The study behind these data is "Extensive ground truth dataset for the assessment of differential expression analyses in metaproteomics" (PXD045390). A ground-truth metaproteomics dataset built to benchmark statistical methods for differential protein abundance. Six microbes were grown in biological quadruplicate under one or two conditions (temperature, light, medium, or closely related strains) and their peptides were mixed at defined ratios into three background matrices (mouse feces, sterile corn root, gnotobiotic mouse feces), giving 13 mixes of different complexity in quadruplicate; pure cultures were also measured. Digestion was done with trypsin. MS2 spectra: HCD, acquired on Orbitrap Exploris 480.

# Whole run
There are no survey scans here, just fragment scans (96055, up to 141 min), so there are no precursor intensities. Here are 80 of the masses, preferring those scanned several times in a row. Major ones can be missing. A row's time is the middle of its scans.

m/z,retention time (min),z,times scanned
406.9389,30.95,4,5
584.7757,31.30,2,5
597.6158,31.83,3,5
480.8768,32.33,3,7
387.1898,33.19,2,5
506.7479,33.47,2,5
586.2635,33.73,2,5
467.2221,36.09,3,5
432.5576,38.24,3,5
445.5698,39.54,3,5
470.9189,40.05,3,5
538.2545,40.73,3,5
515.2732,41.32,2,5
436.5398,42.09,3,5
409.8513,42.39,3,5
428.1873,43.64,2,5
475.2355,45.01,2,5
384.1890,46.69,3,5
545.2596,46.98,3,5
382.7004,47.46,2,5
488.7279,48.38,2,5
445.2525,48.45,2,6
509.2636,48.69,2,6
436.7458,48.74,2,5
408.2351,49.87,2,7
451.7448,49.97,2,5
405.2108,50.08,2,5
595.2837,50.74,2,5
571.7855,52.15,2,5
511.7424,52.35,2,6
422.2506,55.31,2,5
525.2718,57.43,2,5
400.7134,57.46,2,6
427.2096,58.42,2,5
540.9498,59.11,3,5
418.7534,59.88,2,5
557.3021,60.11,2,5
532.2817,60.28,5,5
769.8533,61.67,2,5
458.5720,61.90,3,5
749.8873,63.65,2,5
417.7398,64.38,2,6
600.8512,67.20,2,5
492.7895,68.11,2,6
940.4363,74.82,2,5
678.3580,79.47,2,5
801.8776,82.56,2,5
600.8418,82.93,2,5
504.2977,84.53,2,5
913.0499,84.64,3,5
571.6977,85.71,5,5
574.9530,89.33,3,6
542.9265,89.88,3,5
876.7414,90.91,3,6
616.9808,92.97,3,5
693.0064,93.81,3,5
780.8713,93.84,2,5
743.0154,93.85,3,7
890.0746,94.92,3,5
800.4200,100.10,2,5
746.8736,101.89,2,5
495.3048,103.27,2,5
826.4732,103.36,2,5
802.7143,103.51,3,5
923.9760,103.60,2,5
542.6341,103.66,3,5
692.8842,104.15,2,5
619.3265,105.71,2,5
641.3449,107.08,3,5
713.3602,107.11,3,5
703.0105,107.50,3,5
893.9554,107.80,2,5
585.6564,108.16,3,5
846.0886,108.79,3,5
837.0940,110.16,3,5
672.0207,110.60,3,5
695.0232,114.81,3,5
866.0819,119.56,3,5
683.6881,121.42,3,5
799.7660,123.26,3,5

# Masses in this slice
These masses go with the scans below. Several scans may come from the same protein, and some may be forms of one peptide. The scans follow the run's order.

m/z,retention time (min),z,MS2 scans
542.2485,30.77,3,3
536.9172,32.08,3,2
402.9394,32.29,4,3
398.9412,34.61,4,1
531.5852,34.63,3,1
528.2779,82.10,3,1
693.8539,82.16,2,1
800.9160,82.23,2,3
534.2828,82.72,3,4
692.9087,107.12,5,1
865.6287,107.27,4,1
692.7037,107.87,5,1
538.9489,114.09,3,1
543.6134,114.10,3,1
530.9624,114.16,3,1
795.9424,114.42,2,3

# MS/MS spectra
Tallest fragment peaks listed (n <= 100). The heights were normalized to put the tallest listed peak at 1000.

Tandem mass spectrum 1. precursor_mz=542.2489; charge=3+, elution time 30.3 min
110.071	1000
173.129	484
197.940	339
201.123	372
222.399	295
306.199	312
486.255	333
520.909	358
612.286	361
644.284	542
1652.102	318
Proposed sequence: VTHHTM[Oxidation]VHEQM[Oxidation]SR, probability 60% / anything else, probability 40%
Source protein: Citrate synthase (ccsA, Q1MH41, Rhizobium johnstonii), if the peptide is right
Marked peaks:
mz,ion
110.071,Imm-H
644.284,y10 2+
173.129,a2
201.123,b2
612.286,y10-CH4SO 2+

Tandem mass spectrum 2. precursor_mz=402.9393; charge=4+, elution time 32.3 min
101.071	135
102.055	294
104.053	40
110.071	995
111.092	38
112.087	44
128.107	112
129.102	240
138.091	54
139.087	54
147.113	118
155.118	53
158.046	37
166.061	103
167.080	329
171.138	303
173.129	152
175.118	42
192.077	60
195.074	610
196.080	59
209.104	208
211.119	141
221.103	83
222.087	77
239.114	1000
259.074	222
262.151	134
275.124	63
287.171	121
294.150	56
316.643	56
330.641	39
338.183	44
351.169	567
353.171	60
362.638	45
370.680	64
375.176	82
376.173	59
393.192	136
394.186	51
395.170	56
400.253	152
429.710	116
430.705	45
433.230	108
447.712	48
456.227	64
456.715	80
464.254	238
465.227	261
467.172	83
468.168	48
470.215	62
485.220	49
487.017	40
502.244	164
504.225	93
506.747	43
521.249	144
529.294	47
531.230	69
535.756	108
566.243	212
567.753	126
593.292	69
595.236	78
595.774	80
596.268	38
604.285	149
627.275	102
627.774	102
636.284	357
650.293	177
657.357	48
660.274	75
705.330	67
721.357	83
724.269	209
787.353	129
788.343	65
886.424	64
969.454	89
Proposed sequence: VTHHTM[Oxidation]VHEQMSR, probability 99%
Source protein: Citrate synthase (ccsA, Q1MH41, Rhizobium johnstonii)
Marked peaks:
mz,ion
110.071,Imm-H
636.284,y10 2+
102.055,Imm-E
650.293,y5
173.129,a2
604.285,y10-CH4SO 2+
521.249,y4
393.192,y3
101.071,Imm-Q
262.151,y2
787.353,y6
567.753,y9 2+
535.756,y9-CH4SO 2+
627.774,y10-NH3 2+
627.275,y10-H2O 2+
504.225,y4-NH3
969.454,y8-CH4SO
375.176,y3-H2O
886.424,y7
470.215,y11 3+
376.173,internal THH
395.170,internal HEQ
316.643,y5-H2O 2+
394.186,y6 2+
485.220,internal HTM[Oxidation]V
112.087,Imm-R-NH3
338.183,b3
175.118,y1
104.053,Imm-M
Looks chimeric with: EM[Oxidation]AHQELGM[Oxidation]K (3+, m/z 402.51): y1 147.113, y2 294.150, y3 351.169, y4 464.254, y5 593.292, y6 721.357

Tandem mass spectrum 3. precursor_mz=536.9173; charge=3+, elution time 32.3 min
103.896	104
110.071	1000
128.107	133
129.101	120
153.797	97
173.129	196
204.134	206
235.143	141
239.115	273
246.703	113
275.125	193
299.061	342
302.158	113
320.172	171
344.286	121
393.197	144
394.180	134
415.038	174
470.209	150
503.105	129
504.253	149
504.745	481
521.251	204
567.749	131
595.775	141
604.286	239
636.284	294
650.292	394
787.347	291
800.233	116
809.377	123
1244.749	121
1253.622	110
Same neutral mass as scan 2, at another charge and at about the same time. The peaks in common include scan 2's y3, y4, y5, y6, y6 2+, y9 2+, y10 2+ and y11 3+.
Proposed sequence: VTHHTM[Oxidation]VHEQMSR, probability 99%
Source protein: Citrate synthase (ccsA, Q1MH41, Rhizobium johnstonii)
Marked peaks:
mz,ion
110.071,Imm-H
650.292,y5
636.284,y10 2+
787.347,y6
239.115,internal TH
604.286,y10-CH4SO 2+
521.251,y4
173.129,a2
275.125,internal HH
320.172,b3-H2O
470.209,y11 3+
393.197,y3
394.180,y6 2+
567.749,y9 2+

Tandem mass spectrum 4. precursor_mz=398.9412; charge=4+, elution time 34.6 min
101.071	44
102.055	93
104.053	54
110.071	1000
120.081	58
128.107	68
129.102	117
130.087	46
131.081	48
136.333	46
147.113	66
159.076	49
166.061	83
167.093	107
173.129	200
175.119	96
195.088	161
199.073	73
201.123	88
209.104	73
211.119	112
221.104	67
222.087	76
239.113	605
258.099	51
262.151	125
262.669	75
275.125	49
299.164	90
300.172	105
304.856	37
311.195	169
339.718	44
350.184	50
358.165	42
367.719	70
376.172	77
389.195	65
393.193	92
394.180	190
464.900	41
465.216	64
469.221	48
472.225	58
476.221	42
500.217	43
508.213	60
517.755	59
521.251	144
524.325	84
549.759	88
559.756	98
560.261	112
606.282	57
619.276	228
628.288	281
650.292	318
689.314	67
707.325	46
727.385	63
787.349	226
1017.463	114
Against scan 2, the neutral mass is about 15.99 Da lighter. The peaks in common include scan 2's y1, y2, y3, y4, y5, y6 and y6 2+. Moved by the same mass, divided by the ion's charge: that scan's y9 2+ to 559.756, y10 2+ to 628.288.
Proposed sequence: VTHHTMVHEQMSR, probability 99%
Source protein: Citrate synthase (ccsA, Q1MH41, Rhizobium johnstonii)
Marked peaks:
mz,ion
110.071,Imm-H
239.113,internal TH
650.292,y5
628.288,y10 2+
619.276,y10-H2O 2+
787.349,y6
173.129,a2
394.180,y6 2+
521.251,y4
262.151,y2
1017.463,y8
560.261,y9 2+ M+1
211.119,internal TH-CO
559.756,y9 2+
175.119,y1
102.055,Imm-E
393.193,y3
201.123,b2
376.172,internal THH
221.104,internal TH-H2O
689.314,b6-H2O
472.225,b8 2+
104.053,Imm-M
275.125,internal HH
469.221,internal HTMV
707.325,b6
101.071,Imm-Q
358.165,b9 3+

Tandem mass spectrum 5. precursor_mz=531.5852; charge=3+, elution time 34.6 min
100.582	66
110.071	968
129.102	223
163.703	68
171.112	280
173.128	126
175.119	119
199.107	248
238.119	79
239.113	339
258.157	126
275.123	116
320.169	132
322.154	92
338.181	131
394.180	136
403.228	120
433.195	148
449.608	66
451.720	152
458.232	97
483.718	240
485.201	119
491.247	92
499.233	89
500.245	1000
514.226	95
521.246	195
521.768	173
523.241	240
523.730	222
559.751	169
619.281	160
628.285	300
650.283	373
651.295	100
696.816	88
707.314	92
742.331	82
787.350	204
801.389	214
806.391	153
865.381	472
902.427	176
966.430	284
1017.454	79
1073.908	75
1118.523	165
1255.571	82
The same neutral mass as scan 4, in a different charge state and at about the same time. Recurring here: scan 4's y1, y4, y5, y6, y6 2+, y8, y9 2+ and y10 2+.
Proposed sequence: VTHHTMVHEQMSR, probability 99%
Source protein: Citrate synthase (ccsA, Q1MH41, Rhizobium johnstonii)
Marked peaks:
mz,ion
110.071,Imm-H
650.283,y5
628.285,y10 2+
787.350,y6
521.246,y4
559.751,y9 2+
1118.523,y9
619.281,y10-H2O 2+
806.391,b7
394.180,y6 2+
320.169,b3-H2O
338.181,b3
173.128,a2
175.119,y1
696.816,y11 2+
1255.571,y10
1017.454,y8

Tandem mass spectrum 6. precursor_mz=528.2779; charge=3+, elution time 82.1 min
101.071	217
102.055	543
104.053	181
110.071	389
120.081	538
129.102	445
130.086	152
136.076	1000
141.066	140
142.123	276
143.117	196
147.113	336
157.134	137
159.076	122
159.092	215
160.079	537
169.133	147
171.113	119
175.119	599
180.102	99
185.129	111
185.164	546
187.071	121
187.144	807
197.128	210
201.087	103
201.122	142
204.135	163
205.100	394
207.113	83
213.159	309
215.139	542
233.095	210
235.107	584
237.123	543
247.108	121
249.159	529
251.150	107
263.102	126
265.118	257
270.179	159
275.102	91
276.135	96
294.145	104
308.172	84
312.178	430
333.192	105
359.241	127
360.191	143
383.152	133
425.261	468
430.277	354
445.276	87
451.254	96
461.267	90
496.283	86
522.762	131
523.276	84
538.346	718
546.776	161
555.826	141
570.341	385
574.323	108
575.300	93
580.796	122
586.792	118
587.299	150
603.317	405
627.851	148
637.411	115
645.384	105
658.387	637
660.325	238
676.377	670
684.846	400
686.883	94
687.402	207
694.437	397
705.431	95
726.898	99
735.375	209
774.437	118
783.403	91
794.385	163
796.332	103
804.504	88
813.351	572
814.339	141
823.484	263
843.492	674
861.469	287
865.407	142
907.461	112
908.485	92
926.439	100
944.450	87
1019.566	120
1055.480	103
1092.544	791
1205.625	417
Proposed sequence: ITYID[Dehydrated]GDEGVLLHR, probability 50% / ITYIDGD[Dehydrated]EGVLLHR, probability 40%
Source protein: Citrate synthase (ccsA, Q1MH41, Rhizobium johnstonii)
Marked peaks for the leading candidate:
mz,ion
136.076,Imm-Y
187.144,a2
1092.544,y10
538.346,y4
175.119,y1
102.055,Imm-E
215.139,b2
425.261,y3
312.178,y2
1205.625,y11
603.317,y11 2+
684.846,y12 2+
694.437,y6
110.071,Imm-H
823.484,y7
197.128,b2-H2O
735.375,y13 2+
546.776,y10 2+
270.179,internal GVL
360.191,b3-H2O
637.411,y5

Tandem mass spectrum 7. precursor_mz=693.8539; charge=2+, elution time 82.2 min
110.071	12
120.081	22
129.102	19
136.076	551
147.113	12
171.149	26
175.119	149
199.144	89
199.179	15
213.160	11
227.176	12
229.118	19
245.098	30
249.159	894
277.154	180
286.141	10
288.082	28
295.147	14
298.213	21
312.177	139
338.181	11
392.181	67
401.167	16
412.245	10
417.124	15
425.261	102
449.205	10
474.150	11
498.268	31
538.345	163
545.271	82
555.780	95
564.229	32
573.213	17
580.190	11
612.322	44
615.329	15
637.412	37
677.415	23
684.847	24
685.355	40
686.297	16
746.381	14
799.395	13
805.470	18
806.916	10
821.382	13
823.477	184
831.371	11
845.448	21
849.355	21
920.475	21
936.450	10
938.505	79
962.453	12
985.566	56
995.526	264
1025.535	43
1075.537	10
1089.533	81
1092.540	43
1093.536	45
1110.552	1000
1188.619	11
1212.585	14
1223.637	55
Proposed sequence: YIDGDEGVLLHR, probability 99%
Source protein: Citrate synthase (ccsA, Q1MH41, Rhizobium johnstonii)
Marked peaks:
mz,ion
1110.552,y10
249.159,a2
136.076,Imm-Y
995.526,y9
823.477,y7
277.154,b2
538.345,y4
175.119,y1
312.177,y2
425.261,y3
555.780,y10 2+
938.505,y8
392.181,b3
1223.637,y11
1093.536,y10-H2O M+1
612.322,y11 2+
1092.540,y10-H2O
685.355,prec-H2O 2+ M+1
637.412,y5
564.229,b5
498.268,y9 2+
288.082,internal DGD
684.847,prec-H2O 2+
677.415,y6-NH3
849.355,b8
229.118,internal ID
805.470,y7-H2O
401.167,internal IDGD
199.179,internal LL-CO
417.124,internal DGDE
1212.585,b11
962.453,b9
227.176,internal LL
110.071,Imm-H
213.160,internal VL
412.245,y7 2+
1075.537,b10
286.141,internal IDG
449.205,b4

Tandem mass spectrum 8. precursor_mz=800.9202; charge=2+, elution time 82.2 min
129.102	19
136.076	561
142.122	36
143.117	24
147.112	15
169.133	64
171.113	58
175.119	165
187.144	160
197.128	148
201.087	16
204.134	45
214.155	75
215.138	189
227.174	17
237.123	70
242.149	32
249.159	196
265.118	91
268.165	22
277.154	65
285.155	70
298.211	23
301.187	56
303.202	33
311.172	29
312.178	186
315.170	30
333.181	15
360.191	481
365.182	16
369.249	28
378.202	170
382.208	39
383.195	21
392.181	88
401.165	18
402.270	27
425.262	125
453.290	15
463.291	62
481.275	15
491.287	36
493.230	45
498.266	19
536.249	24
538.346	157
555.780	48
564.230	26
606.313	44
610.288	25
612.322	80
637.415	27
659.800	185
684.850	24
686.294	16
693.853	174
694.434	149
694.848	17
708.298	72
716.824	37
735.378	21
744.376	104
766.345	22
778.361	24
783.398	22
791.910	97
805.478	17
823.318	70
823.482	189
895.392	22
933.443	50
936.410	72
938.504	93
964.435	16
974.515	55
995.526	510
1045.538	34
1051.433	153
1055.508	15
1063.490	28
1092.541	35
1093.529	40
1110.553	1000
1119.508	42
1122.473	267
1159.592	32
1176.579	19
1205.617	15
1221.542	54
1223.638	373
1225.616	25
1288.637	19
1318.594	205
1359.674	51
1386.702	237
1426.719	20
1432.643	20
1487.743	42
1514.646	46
Relative to scan 7, the neutral mass is about 214.13 Da heavier. Shared peaks include that scan's y7, y8, y9, y9 2+, y10, y10 2+, y11 and y11 2+. Moved by the same mass: scan 7's b2 to 491.287 (b4 here), b3 to 606.313 (b5 here), b5 to 778.361 (b7 here), b8 to 1063.490 (b10 here), b9 to 1176.579 (b11 here).
Proposed sequence: ITYIDGDEGVLLHR, probability 99%
Source protein: Citrate synthase (ccsA, Q1MH41, Rhizobium johnstonii)
Marked peaks:
mz,ion
1110.553,y10
136.076,Imm-Y
995.526,y9
360.191,b3-H2O
1223.638,y11
1386.702,y12
249.159,internal YI-CO
215.138,b2
823.482,y7
312.178,y2
693.853,y12 2+
378.202,b3
175.119,y1
187.144,a2
538.346,y4
694.434,y6
197.128,b2-H2O
425.262,y3
744.376,y13 2+
791.910,prec-H2O 2+
938.504,y8
265.118,internal TY
392.181,internal YID
612.322,y11 2+
237.123,internal TY-CO
277.154,internal YI
463.291,a4
555.780,y10 2+
493.230,internal TYID
606.313,b5
1487.743,y13
1093.529,y10-NH3
491.287,b4
1092.541,y10-H2O
1063.490,b10
637.415,y5
684.850,y12-H2O 2+
778.361,b7
735.378,y13-H2O 2+
1426.719,b13
1176.579,b11
498.266,y9 2+
401.165,internal IDGD
227.174,internal LL
1205.617,y11-H2O
Looks chimeric with: QIAENAGDEASIVVGK (2+, m/z 800.92): y1 147.112, y2 204.134, b2 242.149, y3 303.202, y4 402.270, y10 974.515, y12 1159.592, y13 1288.637, y14 1359.674

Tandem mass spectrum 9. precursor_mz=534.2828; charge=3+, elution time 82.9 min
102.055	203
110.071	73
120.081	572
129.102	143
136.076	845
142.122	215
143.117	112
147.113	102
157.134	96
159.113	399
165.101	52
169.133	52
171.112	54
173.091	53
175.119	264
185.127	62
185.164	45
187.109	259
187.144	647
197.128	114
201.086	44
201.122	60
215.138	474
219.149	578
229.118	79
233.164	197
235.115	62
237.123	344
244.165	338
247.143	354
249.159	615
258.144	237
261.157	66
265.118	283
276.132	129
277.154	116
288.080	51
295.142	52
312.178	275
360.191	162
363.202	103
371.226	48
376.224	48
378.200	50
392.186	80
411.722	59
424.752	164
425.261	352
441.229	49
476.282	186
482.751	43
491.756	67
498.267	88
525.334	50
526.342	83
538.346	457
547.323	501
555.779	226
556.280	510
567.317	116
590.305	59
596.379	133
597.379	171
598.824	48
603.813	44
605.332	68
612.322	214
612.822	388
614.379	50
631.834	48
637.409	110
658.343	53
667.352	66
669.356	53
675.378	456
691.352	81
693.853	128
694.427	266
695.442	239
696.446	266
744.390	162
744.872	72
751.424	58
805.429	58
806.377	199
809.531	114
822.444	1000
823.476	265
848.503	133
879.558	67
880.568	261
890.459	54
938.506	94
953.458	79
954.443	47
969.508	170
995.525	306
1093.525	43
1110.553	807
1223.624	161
The same neutral mass as scan 8, in a different charge state. Recurring here: that scan's y7, y8, y9, y9 2+, y10, y10 2+, y11 2+ and y12 2+.
Proposed sequence: ITYIDGDEGVLLHR, probability 99%
Source protein: Citrate synthase (ccsA, Q1MH41, Rhizobium johnstonii)
Marked peaks:
mz,ion
136.076,Imm-Y
1110.553,y10
187.144,a2
215.138,b2
538.346,y4
425.261,y3
995.525,y9
312.178,y2
823.476,y7
175.119,y1
555.779,y10 2+
612.322,y11 2+
102.055,Imm-E
360.191,b3-H2O
693.853,y12 2+
197.128,b2-H2O
637.409,y5
938.506,y8
498.267,y9 2+
110.071,Imm-H
288.080,internal DGD
378.200,b3
603.813,y11-NH3 2+
1093.525,y10-NH3
Looks chimeric with: SVALVAPLAPK (2+, m/z 533.34): y1 147.113, b2 187.109, y2 244.165, b3 258.144, b4 371.226, y6 596.379, y7 695.442

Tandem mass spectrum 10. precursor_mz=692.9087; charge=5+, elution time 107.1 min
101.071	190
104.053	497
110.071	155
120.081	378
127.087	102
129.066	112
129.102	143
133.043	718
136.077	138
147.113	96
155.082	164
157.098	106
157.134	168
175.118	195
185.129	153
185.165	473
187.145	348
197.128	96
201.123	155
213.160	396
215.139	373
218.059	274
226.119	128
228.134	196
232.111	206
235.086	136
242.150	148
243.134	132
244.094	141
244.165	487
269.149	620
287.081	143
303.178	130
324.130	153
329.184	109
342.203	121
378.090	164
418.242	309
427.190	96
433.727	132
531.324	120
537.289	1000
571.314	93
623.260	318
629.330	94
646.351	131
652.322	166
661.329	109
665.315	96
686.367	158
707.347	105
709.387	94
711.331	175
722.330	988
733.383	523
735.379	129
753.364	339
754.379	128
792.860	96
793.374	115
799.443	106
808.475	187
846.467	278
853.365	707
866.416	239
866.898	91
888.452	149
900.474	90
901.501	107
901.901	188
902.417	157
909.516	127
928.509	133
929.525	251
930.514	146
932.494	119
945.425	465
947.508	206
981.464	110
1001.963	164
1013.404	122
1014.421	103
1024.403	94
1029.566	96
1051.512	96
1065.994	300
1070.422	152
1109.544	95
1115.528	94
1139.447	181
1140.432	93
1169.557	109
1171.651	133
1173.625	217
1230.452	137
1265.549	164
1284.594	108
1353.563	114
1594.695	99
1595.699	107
Proposed sequence: DAHPMAVMC[Carbamidomethyl]GC[Carbamidomethyl]VGALSAFYHDSTDITDPHQR isolated at M+1, probability 99%
Source protein: Citrate synthase (ccsA, Q1MH41, Rhizobium johnstonii)
Marked peaks:
mz,ion
537.289,y4
722.330,b7
133.043,Imm-C(cam)
853.365,b8
269.149,y4 2+
104.053,Imm-M
945.425,y16 2+
120.081,Imm-F
753.364,y6
623.260,b6
1065.994,y19 2+
228.134,internal VGA
175.118,y1
101.071,Imm-Q
901.901,y15 2+
711.331,y12 2+
652.322,y5
378.090,internal C[Carbamidomethyl]GC[Carbamidomethyl]
1001.963,y17 2+
110.071,Imm-H
324.130,b3
1070.422,b10
242.150,internal GAL
136.077,Imm-Y
1230.452,b11
433.727,y7 2+
303.178,y2
1013.404,b9
981.464,y8
329.184,internal GALS
1169.557,y10
1284.594,y11
427.190,b8 2+
792.860,y13 2+
1115.528,y20 2+

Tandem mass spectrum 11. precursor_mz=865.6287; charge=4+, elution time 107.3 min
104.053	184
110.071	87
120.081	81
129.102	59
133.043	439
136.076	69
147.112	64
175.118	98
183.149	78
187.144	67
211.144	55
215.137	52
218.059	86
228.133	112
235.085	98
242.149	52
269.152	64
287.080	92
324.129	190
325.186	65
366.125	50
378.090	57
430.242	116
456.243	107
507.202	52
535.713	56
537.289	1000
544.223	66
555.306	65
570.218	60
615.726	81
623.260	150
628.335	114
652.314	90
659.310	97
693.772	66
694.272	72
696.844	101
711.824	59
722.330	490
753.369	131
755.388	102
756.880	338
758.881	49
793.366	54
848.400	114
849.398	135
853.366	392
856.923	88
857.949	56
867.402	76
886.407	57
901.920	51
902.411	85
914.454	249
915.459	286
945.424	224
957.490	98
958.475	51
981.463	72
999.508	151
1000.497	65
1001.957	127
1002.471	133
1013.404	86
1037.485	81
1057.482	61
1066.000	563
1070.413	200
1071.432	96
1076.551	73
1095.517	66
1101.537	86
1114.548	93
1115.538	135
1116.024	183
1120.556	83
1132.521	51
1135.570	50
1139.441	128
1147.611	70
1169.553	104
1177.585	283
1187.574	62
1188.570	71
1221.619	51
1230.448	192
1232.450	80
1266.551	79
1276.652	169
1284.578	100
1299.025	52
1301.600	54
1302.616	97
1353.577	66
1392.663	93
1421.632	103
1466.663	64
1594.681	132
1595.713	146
Proposed sequence: DAHPMAVMC[Carbamidomethyl]GC[Carbamidomethyl]VGALSAFYHDSTDITDPHQR, probability 99%
Source protein: Citrate synthase (ccsA, Q1MH41, Rhizobium johnstonii)
Marked peaks:
mz,ion
537.289,y4
1066.000,y19 2+
722.330,b7
133.043,Imm-C(cam)
853.366,b8
945.424,y16 2+
1070.413,b10
1230.448,b11
324.129,b3
104.053,Imm-M
623.260,b6
1115.538,y20 2+
753.369,y6
1001.957,y17 2+
228.133,internal VGA
1169.553,y10
1421.632,y12
1284.578,y11
175.118,y1
652.314,y5
110.071,Imm-H
218.059,internal C[Carbamidomethyl]G
1013.404,b9
615.726,b11 2+
1037.485,y18 2+
120.081,Imm-F
1266.551,y11-H2O
694.272,b13 2+ M+1
981.463,y8
136.076,Imm-Y
187.144,internal IT-CO
693.772,b13 2+
269.152,y4 2+
1057.482,y19-NH3 2+
378.090,internal C[Carbamidomethyl]GC[Carbamidomethyl]
535.713,b10 2+
215.137,internal IT
507.202,b9 2+
901.920,y15 2+
Looks chimeric with: AGLDVVGYDITPAAVDR (2+, m/z 866.45): b3 242.149, b5 456.243, y6 628.335, y10 1120.556, y11 1177.585, y12 1276.652

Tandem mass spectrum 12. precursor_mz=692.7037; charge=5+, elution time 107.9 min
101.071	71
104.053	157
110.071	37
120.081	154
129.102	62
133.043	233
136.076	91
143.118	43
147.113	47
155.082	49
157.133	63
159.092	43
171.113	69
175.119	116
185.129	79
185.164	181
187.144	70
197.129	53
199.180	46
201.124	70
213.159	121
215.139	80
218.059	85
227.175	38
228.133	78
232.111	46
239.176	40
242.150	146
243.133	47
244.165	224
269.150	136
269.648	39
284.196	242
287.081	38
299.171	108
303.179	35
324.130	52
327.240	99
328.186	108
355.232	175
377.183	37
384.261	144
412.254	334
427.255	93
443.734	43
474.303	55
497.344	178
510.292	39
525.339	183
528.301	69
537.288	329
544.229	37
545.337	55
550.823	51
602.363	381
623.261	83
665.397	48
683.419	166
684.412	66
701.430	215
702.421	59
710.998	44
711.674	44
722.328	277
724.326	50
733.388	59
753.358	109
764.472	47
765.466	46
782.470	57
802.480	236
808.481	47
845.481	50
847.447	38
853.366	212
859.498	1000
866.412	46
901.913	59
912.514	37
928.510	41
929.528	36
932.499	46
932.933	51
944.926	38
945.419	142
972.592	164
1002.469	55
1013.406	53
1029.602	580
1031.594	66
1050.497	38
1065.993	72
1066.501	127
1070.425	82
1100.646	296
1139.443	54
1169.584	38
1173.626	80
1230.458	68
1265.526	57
Same neutral mass as scan 11, in a different charge state. Shared peaks include scan 11's b11, y1, y4, y4 2+, y6, y15 2+, y16 2+ and y19 2+.
Proposed sequence: DAHPMAVMC[Carbamidomethyl]GC[Carbamidomethyl]VGALSAFYHDSTDITDPHQR, probability 90%
Source protein: Citrate synthase (ccsA, Q1MH41, Rhizobium johnstonii)
Marked peaks:
mz,ion
537.288,y4
722.328,b7
133.043,Imm-C(cam)
853.366,b8
104.053,Imm-M
120.081,Imm-F
242.150,internal GAL
945.419,y16 2+
269.150,y4 2+
1066.501,y19 2+ M+1
175.119,y1
753.358,y6
136.076,Imm-Y
623.261,b6
1070.425,b10
228.133,internal VGA
1065.993,y19 2+
101.071,Imm-Q
1230.458,b11
901.913,y15 2+
1013.406,b9
324.130,b3
710.998,y19 3+
377.183,y6 2+
110.071,Imm-H
303.179,y2
Looks chimeric with: IGIAGLGTVGASLVR (2+, m/z 692.42): b2 171.113, b3 284.196, b4 355.232, b5 412.254, y4 474.303, b6 525.339, y5 545.337, y6 602.363, y7 701.430, y8 802.480, y9 859.498, y11 1029.602, y12 1100.646

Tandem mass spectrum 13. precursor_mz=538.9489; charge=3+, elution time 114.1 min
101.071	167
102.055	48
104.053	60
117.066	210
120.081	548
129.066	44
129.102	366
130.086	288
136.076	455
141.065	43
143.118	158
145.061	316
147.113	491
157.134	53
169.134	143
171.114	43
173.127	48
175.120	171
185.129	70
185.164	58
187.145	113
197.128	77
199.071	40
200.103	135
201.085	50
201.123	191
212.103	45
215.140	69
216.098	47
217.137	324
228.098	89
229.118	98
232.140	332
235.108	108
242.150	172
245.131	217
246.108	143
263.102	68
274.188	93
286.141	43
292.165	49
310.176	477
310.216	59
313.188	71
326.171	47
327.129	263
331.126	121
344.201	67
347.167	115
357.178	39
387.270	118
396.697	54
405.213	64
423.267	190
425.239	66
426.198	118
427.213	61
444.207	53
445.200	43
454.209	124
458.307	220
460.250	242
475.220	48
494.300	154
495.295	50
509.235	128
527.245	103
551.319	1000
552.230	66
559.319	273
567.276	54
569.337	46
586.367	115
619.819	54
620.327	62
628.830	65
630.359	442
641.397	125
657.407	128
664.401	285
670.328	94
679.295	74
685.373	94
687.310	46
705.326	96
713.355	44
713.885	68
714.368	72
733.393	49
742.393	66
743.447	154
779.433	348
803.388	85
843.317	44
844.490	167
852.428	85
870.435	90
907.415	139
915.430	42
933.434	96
Proposed sequence: SGTIGPSVIDIGALYK with an aluminium ion in place of three protons (+23.958 Da); the site is not settled, probability 90%
Source protein: Citrate synthase (ccsA, Q1MH41, Rhizobium johnstonii)
Marked peaks:
mz,ion
551.319,y5
147.113,y1
310.176,y2
136.076,Imm-Y
129.102,y1-H2O
145.061,b2
130.086,y1-NH3
664.401,y6
117.066,a2
423.267,y3
242.150,internal IGA
494.300,y4
246.108,b3
933.434,b10-H2O
685.373,y13 2+
228.098,b3-H2O
803.388,y7
628.830,y12 2+
405.213,internal GALY
619.819,y12-H2O 2+
292.165,y2-H2O

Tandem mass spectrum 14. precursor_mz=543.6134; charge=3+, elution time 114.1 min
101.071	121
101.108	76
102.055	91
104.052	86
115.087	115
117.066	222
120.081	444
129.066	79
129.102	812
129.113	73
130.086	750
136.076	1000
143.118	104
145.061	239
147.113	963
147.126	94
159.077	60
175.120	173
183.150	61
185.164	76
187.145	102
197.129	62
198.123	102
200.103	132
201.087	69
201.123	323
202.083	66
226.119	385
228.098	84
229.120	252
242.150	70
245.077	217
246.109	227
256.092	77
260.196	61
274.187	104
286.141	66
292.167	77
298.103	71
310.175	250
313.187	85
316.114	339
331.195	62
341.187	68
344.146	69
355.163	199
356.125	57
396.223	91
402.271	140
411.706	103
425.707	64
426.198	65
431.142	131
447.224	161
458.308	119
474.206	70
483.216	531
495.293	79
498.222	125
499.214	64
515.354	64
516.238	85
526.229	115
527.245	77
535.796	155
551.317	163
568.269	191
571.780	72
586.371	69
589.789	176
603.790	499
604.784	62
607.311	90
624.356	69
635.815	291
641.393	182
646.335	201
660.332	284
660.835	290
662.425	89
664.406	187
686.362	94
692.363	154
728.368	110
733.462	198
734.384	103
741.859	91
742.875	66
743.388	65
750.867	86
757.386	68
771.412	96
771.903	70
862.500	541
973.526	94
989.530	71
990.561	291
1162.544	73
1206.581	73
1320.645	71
Compared with scan 13, this peptide measures about 13.99 Da heavier. Shared peaks include that scan's b2, b3, y1, y2, y5 and y6. Shifted by that mass, divided by the ion's charge: scan 13's y12 2+ to 635.815, y13 2+ to 692.363.
Proposed sequence: SGTIGPSVIDIGALYK plus a calcium ion in place of two protons (+37.947 Da), site not determined, probability 90%
Source protein: Citrate synthase (ccsA, Q1MH41, Rhizobium johnstonii)
Marked peaks:
mz,ion
136.076,Imm-Y
147.113,y1
129.102,y1-H2O
130.086,y1-NH3
635.815,y12 2+
310.175,y2
145.061,b2
246.109,b3
117.066,a2
664.406,y6
551.317,y5
692.363,y13 2+
734.384,y14-NH3 2+
771.412,y15 2+
607.311,y11 2+
228.098,b3-H2O
292.167,y2-H2O
101.108,Imm-K
1206.581,b13
242.150,internal IGA
341.187,b4-H2O
742.875,y14 2+

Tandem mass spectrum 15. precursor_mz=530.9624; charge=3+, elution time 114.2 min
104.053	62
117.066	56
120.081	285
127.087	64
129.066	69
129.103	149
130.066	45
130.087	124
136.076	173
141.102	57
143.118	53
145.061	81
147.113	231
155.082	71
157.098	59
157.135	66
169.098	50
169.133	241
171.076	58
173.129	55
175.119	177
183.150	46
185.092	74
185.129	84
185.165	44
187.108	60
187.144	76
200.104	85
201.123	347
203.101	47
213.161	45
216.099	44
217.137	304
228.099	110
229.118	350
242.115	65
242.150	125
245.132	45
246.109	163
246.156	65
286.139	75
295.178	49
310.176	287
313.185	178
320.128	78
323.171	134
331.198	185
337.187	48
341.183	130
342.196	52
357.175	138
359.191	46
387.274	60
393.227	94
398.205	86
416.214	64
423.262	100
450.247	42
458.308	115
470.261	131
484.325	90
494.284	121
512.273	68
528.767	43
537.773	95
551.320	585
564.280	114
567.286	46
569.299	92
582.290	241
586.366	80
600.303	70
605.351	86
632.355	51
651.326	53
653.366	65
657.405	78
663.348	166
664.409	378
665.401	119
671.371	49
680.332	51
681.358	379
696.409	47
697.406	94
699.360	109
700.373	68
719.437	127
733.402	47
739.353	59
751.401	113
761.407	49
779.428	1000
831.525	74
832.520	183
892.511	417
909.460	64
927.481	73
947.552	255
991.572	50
Against scan 13, the neutral mass is about 23.96 Da lighter. Recurring here: scan 13's b2, b3, y1, y2, y3, y5 and y6. Shifted by that mass: that scan's y7 to 779.428.
Proposed sequence: SGTIGPSVIDIGALYK, probability 99%
Source protein: Citrate synthase (ccsA, Q1MH41, Rhizobium johnstonii)
Marked peaks:
mz,ion
779.428,y7
551.320,y5
892.511,y8
681.358,b8-H2O
664.409,y6
229.118,internal ID
201.123,internal ID-CO
310.176,y2
582.290,b7-H2O
147.113,y1
331.198,a4
136.076,Imm-Y
246.109,b3
129.103,y1-H2O
357.175,internal DIGA
341.183,b4-H2O
242.150,internal IGA
130.087,y1-NH3
228.099,b3-H2O
699.360,b8
423.262,y3
398.205,b5-H2O
185.129,internal AL
145.061,b2
286.139,internal DIG
185.092,internal PS
927.481,b10
155.082,internal GP
600.303,b7
129.066,internal GA
512.273,internal PSVID
157.135,internal AL-CO
242.115,internal GPS
127.087,internal GP-CO
909.460,b10-H2O
416.214,b5
187.108,internal SV
157.098,internal PS-CO
117.066,a2
169.098,internal SV-H2O
991.572,y9
671.371,a8
761.407,y7-H2O
359.191,b4
213.161,internal VI
185.165,internal VI-CO

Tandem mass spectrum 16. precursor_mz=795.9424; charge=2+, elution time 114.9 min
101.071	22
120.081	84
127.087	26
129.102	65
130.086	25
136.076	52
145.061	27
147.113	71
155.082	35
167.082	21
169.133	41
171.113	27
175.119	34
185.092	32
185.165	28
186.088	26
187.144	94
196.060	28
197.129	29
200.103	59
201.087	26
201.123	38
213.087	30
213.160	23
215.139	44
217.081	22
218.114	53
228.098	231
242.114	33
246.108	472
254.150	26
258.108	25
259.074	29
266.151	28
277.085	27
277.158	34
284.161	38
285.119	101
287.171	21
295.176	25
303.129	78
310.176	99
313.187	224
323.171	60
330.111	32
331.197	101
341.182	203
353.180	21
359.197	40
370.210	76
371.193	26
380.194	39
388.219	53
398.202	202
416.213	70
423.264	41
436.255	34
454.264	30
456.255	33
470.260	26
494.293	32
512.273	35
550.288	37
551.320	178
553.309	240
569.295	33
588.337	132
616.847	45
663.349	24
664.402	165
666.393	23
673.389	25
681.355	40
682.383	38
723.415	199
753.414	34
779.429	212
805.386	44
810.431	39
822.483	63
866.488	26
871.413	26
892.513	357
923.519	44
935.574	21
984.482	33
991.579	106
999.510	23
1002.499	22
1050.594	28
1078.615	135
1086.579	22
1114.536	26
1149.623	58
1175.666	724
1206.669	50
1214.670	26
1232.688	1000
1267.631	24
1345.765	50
The same neutral mass as scan 15, at another charge. Recurring here: scan 15's y1, y2, y3, y5, y6, y7, y8 and y9.
Proposed sequence: SGTIGPSVIDIGALYK, probability 99%
Source protein: Citrate synthase (ccsA, Q1MH41, Rhizobium johnstonii)
Marked peaks:
mz,ion
1232.688,y12
1175.666,y11
246.108,b3
892.513,y8
228.098,b3-H2O
779.429,y7
341.182,b4-H2O
398.202,b5-H2O
551.320,y5
664.402,y6
1078.615,y10
588.337,y11 2+
991.579,y9
310.176,y2
187.144,internal TI-CO
147.113,y1
416.213,b5
129.102,y1-H2O
218.114,a3
388.219,a5
136.076,Imm-Y
1345.765,y13
616.847,y12 2+
215.139,internal TI
423.264,y3
681.355,b8-H2O
284.161,internal PSV
512.273,internal PSVID
155.082,internal GP
242.114,internal GPS
494.293,y4
185.092,internal PS
197.129,internal TI-H2O
185.165,internal VI-CO
266.151,internal PSV-H2O
171.113,internal IG
145.061,b2
1214.670,y12-H2O
127.087,internal GP-CO
130.086,y1-NH3
673.389,y13 2+
213.160,internal VI
167.082,internal PS-H2O
Looks chimeric with: EM[Oxidation]AADNKLLGQFDLVGLPPSPR (3+, m/z 795.41): y1 175.119, b2 277.085, y4 456.255, y5 553.309, y6 666.393, y7 723.415, y8 822.483, y10 1050.594

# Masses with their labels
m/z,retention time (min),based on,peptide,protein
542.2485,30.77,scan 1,VTHHTM[Oxidation]VHEQM[Oxidation]SR (uncertain),"ccsA, if the peptide is right"
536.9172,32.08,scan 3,VTHHTM[Oxidation]VHEQMSR,ccsA
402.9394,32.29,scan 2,VTHHTM[Oxidation]VHEQMSR,ccsA
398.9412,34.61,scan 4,VTHHTMVHEQMSR,ccsA
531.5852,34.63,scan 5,VTHHTMVHEQMSR,ccsA
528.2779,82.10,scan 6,ITYID[Dehydrated]GDEGVLLHR (site uncertain),ccsA
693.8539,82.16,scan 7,YIDGDEGVLLHR,ccsA
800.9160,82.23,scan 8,ITYIDGDEGVLLHR,ccsA
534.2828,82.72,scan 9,ITYIDGDEGVLLHR,ccsA
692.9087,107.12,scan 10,DAHPMAVMC[Carbamidomethyl]GC[Carbamidomethyl]VGALSAFYHDSTDITDPHQR isolated at M+1,ccsA
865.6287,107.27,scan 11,DAHPMAVMC[Carbamidomethyl]GC[Carbamidomethyl]VGALSAFYHDSTDITDPHQR,ccsA
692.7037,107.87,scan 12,DAHPMAVMC[Carbamidomethyl]GC[Carbamidomethyl]VGALSAFYHDSTDITDPHQR,ccsA
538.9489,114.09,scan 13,"SGTIGPSVIDIGALYK plus an aluminium ion in place of three protons (+23.958 Da), site not determined",ccsA
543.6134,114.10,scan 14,SGTIGPSVIDIGALYK with a calcium ion in place of two protons (+37.947 Da); the site is not settled,ccsA
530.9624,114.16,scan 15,SGTIGPSVIDIGALYK,ccsA
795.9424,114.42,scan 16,SGTIGPSVIDIGALYK,ccsA

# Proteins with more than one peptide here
- Scans 2, 3, 4, 5, 6, 7, 8, 9, 10, 11, 12, 13, 14, 15 and 16: 5 peptides of Citrate synthase (ccsA, Q1MH41, Rhizobium johnstonii). These scans cover residues 21-36, 57-70, 108-120 and 128-158 of its 429 residues. Scan 1 may belong here too.